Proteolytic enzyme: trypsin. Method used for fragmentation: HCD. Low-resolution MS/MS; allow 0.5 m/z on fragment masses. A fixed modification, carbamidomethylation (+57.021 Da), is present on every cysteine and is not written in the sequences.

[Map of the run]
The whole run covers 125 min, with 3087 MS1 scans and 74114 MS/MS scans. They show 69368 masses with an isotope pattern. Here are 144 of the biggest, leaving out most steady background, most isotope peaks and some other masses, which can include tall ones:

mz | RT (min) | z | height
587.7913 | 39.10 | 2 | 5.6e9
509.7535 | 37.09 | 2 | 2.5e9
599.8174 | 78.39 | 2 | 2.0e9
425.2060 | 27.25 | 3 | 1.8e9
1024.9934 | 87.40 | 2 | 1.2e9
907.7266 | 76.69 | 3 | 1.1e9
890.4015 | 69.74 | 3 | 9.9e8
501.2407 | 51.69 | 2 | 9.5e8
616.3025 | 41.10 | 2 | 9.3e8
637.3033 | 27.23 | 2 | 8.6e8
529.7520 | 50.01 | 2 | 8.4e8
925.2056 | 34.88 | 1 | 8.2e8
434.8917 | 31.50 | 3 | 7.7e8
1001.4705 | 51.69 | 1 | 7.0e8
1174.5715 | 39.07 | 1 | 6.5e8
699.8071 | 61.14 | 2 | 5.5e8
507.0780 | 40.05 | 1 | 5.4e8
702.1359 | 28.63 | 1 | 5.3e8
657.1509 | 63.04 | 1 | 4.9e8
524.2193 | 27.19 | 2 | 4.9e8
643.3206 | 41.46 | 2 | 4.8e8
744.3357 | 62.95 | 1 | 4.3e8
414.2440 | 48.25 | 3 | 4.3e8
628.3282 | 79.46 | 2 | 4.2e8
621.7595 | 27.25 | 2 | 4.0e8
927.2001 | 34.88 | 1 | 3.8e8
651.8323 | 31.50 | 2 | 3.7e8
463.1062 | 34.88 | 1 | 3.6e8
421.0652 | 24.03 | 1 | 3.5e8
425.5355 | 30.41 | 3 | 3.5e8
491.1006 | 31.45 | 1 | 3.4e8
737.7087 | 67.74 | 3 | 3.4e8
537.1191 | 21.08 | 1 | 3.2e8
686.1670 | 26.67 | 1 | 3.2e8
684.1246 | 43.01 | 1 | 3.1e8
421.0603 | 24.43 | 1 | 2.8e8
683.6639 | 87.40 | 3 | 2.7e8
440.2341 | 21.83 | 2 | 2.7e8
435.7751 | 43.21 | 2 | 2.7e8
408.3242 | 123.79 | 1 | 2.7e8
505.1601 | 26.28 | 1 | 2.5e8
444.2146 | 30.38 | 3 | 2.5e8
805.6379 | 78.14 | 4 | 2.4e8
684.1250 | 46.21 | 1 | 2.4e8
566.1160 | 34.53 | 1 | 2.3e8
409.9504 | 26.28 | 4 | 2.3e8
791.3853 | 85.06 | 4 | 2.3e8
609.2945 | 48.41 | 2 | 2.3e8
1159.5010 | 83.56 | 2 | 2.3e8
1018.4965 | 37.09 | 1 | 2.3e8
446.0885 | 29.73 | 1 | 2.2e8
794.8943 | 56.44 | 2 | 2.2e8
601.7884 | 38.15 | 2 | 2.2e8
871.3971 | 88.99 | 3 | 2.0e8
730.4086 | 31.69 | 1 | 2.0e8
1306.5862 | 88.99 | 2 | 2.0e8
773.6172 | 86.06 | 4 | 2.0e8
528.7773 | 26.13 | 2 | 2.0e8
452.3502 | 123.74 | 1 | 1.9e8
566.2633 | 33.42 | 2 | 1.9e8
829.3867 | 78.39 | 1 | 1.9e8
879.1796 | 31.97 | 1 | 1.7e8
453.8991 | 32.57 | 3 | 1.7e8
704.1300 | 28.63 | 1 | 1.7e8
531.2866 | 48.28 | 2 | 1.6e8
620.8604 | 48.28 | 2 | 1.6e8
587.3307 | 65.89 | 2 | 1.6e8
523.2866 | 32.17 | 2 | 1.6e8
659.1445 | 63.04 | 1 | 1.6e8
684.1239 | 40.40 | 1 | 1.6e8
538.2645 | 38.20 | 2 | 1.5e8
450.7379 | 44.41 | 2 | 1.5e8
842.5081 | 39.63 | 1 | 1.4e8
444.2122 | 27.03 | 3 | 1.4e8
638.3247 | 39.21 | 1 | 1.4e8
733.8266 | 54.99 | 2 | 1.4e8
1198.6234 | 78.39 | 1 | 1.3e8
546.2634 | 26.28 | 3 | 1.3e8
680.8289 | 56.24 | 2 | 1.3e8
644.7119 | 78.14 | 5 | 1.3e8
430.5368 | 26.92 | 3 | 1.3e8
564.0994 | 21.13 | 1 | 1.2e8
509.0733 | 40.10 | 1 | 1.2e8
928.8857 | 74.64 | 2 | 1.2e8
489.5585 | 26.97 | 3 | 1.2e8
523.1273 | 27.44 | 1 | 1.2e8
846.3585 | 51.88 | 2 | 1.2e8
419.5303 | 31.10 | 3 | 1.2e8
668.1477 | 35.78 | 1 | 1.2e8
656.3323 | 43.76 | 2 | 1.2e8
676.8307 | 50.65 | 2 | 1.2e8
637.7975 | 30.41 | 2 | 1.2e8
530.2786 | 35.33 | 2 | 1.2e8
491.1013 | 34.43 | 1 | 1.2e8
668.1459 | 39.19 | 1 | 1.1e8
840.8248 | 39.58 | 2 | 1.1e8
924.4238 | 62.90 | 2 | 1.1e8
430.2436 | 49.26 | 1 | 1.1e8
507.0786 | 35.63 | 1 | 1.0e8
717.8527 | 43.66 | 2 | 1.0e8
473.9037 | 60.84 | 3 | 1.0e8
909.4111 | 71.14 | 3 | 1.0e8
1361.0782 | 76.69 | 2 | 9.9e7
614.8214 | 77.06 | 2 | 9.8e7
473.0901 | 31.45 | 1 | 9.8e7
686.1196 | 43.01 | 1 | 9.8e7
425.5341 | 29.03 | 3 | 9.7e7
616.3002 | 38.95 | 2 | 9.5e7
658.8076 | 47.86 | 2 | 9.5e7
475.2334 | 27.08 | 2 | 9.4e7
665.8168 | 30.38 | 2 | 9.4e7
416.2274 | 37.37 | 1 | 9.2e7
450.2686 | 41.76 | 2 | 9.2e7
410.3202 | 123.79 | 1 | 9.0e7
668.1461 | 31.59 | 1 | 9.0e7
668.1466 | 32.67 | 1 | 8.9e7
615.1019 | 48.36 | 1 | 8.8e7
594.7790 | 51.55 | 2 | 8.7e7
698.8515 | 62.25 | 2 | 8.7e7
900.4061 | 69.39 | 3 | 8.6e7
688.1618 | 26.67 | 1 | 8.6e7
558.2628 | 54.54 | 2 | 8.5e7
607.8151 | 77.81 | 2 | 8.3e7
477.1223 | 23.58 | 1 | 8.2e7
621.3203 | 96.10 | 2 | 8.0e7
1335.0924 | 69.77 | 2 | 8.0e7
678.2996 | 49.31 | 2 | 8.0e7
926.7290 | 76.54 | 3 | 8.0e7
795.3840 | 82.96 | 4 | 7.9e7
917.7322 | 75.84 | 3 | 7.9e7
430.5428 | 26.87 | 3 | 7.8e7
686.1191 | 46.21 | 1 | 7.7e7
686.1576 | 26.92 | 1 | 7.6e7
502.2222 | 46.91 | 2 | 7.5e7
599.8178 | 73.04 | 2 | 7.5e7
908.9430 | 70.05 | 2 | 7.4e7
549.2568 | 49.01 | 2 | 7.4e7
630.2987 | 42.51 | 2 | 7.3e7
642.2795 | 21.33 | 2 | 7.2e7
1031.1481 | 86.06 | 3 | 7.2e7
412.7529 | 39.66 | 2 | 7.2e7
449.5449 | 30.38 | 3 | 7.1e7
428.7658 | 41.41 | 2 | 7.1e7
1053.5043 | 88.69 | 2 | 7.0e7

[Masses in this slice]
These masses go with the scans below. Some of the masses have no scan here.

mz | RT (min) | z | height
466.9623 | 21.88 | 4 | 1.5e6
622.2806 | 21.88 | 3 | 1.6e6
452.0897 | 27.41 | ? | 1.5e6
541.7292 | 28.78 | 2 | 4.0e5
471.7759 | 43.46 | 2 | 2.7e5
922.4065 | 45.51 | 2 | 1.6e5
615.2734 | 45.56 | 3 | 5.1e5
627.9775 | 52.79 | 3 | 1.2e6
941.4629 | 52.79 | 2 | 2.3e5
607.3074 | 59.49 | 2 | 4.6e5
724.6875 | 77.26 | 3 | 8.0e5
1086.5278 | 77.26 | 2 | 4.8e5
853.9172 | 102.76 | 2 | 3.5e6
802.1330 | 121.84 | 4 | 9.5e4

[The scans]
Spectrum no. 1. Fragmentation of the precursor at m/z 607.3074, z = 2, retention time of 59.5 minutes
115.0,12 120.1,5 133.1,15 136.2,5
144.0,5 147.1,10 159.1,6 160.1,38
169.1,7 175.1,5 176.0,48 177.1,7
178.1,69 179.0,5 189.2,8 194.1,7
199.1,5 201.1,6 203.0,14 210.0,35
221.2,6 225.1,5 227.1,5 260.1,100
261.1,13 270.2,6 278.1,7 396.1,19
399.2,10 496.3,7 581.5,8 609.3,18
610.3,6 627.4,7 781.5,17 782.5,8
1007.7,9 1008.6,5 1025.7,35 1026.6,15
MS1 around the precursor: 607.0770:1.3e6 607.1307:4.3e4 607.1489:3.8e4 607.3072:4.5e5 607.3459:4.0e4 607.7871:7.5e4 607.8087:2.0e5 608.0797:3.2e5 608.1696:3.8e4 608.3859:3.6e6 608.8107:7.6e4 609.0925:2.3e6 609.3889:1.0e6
Fragment assignments: y2 189.2, b2-H2O 227.1, b4-H2O 496.3, b5-H2O 609.3, b5 627.4, b9-H2O 1007.7, b9 1025.7, b9 iso1 1026.6
Sequence: EDLRLPEGDLG
Probability: 60%

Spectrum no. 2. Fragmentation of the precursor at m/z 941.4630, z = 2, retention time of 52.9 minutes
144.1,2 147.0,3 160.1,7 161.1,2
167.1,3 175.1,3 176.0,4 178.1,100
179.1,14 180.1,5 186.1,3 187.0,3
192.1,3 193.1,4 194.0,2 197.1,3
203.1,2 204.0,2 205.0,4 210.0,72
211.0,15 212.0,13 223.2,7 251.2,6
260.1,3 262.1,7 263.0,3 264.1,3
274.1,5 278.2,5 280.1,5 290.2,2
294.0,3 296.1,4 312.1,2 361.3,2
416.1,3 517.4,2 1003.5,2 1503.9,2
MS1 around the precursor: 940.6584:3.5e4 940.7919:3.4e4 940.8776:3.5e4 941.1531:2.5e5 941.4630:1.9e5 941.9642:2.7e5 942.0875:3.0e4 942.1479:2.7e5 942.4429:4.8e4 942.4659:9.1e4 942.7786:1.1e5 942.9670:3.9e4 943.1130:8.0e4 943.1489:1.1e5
Fragment assignments: y1 147.0, a2 223.2, b2 251.2, y2 260.1, b3-H2O 361.3, y4 416.1, y9 1003.5
Sequence: HLQGSLDAGEEAEEVGLK
Probability: 90%

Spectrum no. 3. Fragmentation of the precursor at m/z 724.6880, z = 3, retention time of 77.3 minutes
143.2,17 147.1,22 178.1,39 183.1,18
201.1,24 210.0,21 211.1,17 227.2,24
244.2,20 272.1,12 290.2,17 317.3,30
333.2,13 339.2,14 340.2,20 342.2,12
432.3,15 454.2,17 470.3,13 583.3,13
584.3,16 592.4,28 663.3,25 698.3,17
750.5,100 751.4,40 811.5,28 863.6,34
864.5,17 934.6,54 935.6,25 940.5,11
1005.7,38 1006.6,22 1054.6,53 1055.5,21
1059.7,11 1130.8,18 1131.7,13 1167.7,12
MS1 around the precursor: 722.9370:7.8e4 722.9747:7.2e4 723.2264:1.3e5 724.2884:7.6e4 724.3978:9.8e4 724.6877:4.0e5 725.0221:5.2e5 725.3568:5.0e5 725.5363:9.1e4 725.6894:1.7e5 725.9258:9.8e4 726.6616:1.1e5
Fragment assignments: y1 147.1, a2 201.1, y3 317.3, b3-H2O 339.2, b3-NH3 340.2, y4 432.3, b4-H2O 454.2, b11²⁺ 584.3, y5 592.4, y6 663.3, b6 698.3, y7 750.5, y7 iso1 751.4, b7 811.5, y8 863.6, y8 iso1 864.5, y9 934.6, y9 iso1 935.6, b8 940.5, y10 1005.7, y10 iso1 1006.6, b10 1054.6, b10 iso1 1055.5, b11 1167.7
Sequence: EVQDPELEGGLAAISACDGLK
Probability: 99%

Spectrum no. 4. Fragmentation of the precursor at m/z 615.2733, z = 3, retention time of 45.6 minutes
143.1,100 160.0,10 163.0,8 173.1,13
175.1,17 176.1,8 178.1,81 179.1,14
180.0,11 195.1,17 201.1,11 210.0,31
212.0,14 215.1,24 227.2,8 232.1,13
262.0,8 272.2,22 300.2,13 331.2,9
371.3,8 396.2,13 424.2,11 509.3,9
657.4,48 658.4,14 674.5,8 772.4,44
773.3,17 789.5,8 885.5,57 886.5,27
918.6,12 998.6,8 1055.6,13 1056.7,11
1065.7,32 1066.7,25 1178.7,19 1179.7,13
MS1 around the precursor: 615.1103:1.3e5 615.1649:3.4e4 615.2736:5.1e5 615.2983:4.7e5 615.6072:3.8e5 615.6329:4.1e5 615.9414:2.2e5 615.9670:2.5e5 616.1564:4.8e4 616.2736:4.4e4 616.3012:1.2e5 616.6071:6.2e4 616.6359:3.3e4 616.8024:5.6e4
Fragment assignments: a2 143.1, y1 175.1, y2-NH3 215.1, y2 232.1, a3 272.2, b3 300.2, b4 371.3, y6 657.4, y6 iso1 658.4, y7 772.4, y7 iso1 773.3, b7 789.5, y8 885.5, y8 iso1 886.5, y9 998.6, y10 1055.6, y10 iso1 1056.7
Sequence: GLEAEECGILDGCAHGR
Probability: 99%

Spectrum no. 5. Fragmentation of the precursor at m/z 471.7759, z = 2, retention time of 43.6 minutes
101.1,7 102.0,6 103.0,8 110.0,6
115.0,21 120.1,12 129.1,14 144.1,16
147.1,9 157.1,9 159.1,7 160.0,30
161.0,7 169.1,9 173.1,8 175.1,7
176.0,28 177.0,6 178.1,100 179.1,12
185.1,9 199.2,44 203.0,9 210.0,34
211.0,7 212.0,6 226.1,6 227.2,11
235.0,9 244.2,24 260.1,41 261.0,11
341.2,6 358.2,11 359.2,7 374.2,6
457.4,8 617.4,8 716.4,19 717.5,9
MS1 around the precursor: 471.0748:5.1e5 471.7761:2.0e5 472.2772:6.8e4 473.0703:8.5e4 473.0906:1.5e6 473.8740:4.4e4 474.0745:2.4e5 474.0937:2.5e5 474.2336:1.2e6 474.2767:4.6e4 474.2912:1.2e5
Fragment assignments: y1-H2O 129.1, y1 147.1, a2 199.2, y2-H2O 226.1, b2 227.2, y2 244.2, y3-NH3 341.2, y3 358.2, y4 457.4, y5 617.4, y6 716.4, y6 iso1 717.5
Sequence: LIVCVNPK
Probability: 99%

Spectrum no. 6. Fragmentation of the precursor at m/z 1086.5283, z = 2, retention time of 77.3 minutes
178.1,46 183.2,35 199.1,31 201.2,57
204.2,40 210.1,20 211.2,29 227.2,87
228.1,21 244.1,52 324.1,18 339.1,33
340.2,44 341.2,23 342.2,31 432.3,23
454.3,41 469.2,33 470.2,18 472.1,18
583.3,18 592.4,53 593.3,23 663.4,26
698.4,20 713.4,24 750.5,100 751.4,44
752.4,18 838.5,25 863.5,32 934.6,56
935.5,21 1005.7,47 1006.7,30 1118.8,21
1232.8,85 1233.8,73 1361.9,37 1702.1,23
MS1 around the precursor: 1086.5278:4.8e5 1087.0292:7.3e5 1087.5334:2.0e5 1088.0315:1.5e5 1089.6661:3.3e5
Same neutral mass as scan 3, at another charge and at about the same time. Shared peaks include scan 3's b6, y4, y5, y6, y7, y8, y9 and y10.
Fragment assignments: a2 201.2, b2-H2O 211.2, b3-NH3 340.2, y4 432.3, b4-H2O 454.3, y5 592.4, y5 iso1 593.3, y6 663.4, b6 698.4, y7 750.5, y7 iso1 751.4, y8 863.5, y9 934.6, y9 iso1 935.5, y10 1005.7, y10 iso1 1006.7, y11 1118.8, y13 1232.8, y13 iso1 1233.8, y14 1361.9
Sequence: EVQDPELEGGLAAISACDGLK
Probability: 99%

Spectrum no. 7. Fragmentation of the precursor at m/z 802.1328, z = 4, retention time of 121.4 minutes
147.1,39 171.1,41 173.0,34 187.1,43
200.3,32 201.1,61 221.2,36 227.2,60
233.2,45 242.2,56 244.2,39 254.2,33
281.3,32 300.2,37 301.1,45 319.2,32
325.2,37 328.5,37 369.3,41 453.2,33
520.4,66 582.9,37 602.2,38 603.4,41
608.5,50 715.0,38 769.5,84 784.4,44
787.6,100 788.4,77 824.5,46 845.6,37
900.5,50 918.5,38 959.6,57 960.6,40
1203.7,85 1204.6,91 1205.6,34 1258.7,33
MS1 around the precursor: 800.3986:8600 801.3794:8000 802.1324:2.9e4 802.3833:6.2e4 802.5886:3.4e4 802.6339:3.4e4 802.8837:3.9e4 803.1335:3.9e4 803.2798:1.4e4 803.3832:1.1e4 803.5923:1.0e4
Fragment assignments: none
Sequence: unknown

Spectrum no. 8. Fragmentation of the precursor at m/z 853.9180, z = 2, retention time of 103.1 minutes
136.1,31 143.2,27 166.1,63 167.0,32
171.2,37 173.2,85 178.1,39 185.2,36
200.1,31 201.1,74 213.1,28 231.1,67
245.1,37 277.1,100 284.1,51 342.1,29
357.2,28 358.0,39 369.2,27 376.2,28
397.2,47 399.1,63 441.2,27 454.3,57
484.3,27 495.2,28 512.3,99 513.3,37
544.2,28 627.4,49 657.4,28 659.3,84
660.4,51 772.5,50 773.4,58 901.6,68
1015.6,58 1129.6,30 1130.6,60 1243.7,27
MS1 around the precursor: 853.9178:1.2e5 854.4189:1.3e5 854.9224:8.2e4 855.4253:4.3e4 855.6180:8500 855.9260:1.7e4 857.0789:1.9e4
Fragment assignments: y1 166.1, a2 185.2, b2 213.1, b3 342.1, b4 399.1, a5 484.3, b5 512.3, b5 iso1 513.3, b6 659.3, b7 772.5, b9 1015.6, b10 1129.6
Sequence: DPEGLFLQDNIVAEF
Probability: 99%

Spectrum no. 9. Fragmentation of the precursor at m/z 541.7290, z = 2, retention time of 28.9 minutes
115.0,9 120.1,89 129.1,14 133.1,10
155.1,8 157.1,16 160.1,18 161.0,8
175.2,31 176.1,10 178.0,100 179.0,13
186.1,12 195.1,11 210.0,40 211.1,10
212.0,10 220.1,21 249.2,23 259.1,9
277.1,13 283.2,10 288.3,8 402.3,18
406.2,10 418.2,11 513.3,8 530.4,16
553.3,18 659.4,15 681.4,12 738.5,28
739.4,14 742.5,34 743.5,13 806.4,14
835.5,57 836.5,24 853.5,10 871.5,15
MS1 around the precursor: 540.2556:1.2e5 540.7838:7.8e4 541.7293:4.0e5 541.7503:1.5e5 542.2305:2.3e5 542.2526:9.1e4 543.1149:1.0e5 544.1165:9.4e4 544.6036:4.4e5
Fragment assignments: imm(F) 120.1, a1 133.1, y1-H2O 157.1, y1 175.2, a2 220.1, b4 402.3, y3 406.2, y7²⁺ 418.2, b5-NH3 513.3, b5 530.4, y4 553.3, b6-H2O 659.4, y5 681.4, y6 738.5, y6 iso1 739.4, y7 835.5, y7 iso1 836.5
Sequence: CSPGQFACR
Probability: 99%

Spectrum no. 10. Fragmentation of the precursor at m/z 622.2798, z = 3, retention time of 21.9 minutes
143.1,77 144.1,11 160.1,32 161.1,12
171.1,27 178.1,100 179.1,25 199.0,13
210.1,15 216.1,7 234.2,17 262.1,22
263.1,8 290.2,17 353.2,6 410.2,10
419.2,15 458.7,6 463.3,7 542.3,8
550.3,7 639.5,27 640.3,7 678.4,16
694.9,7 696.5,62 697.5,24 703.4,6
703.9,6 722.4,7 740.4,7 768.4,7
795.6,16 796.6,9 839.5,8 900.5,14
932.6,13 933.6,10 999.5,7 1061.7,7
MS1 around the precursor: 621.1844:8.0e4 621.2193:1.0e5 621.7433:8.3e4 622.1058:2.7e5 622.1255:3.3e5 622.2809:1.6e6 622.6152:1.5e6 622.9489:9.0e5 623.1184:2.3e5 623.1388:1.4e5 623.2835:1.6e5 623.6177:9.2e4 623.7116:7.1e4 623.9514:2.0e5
Fragment assignments: a2 143.1, b2 171.1, y2 234.2, y6 542.3, y7 639.5, y7 iso1 640.3, y8-H2O 678.4, y8 696.5, y8 iso1 697.5, y14²⁺ 703.4, y9 795.6, y9 iso1 796.6, y10 932.6, y10 iso1 933.6, y11 1061.7
Sequence: AVCEESQEHVGPGGGHSK
Probability: 99%

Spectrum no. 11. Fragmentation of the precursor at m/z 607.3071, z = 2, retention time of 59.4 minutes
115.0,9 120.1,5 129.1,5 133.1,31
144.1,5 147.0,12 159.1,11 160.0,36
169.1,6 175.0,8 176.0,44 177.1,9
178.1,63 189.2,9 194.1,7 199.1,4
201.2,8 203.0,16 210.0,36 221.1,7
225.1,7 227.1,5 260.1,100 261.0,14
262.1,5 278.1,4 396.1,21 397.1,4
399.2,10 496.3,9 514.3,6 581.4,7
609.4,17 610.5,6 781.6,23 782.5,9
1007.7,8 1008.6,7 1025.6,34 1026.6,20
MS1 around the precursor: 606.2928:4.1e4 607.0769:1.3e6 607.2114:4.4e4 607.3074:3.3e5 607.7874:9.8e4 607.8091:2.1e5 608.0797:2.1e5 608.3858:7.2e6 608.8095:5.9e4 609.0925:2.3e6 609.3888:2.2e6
Fragment assignments: y2 189.2, b2-H2O 227.1, b4-H2O 496.3, b4 514.3, b5-H2O 609.4, b9-H2O 1007.7, b9 1025.6, b9 iso1 1026.6
Sequence: EDLRLPEGDLG
Probability: 60%

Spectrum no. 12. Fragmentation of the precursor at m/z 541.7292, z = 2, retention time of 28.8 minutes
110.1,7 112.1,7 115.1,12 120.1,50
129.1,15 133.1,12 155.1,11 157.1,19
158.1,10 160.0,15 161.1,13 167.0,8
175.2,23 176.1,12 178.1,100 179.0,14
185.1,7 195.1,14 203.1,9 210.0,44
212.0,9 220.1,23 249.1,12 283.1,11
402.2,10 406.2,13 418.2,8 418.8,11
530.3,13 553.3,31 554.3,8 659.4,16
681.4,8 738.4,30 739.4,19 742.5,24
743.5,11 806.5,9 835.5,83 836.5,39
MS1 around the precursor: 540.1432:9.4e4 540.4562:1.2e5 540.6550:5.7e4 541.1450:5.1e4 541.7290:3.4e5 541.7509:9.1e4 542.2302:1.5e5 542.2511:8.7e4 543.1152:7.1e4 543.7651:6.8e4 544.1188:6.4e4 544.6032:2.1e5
Same precursor as scan 9 and at about the same time. Shared peaks include that scan's b5, y1, y3, y4, y5, y6, y7 and y7²⁺.
Fragment assignments: imm(F) 120.1, a1 133.1, y1 175.2, a2 220.1, b4 402.2, y3 406.2, y7²⁺ 418.2, b5 530.3, y4 553.3, y4 iso1 554.3, b6-H2O 659.4, y5 681.4, y6 738.4, y6 iso1 739.4, y7 835.5, y7 iso1 836.5
Sequence: CSPGQFACR
Probability: 99%

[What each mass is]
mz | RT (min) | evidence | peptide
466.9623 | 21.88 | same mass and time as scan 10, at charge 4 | AVCEESQEHVGPGGGHSK
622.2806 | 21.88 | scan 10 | AVCEESQEHVGPGGGHSK
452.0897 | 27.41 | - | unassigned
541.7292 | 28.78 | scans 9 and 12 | CSPGQFACR
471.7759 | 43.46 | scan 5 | LIVCVNPK
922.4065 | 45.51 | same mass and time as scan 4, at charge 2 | GLEAEECGILDGCAHGR
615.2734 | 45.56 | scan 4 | GLEAEECGILDGCAHGR
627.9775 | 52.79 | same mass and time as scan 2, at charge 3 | HLQGSLDAGEEAEEVGLK
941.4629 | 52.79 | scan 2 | HLQGSLDAGEEAEEVGLK
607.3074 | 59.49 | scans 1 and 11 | EDLRLPEGDLG (uncertain)
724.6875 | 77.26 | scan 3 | EVQDPELEGGLAAISACDGLK
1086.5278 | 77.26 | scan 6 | EVQDPELEGGLAAISACDGLK
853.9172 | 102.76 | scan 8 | DPEGLFLQDNIVAEF
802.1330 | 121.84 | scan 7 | unassigned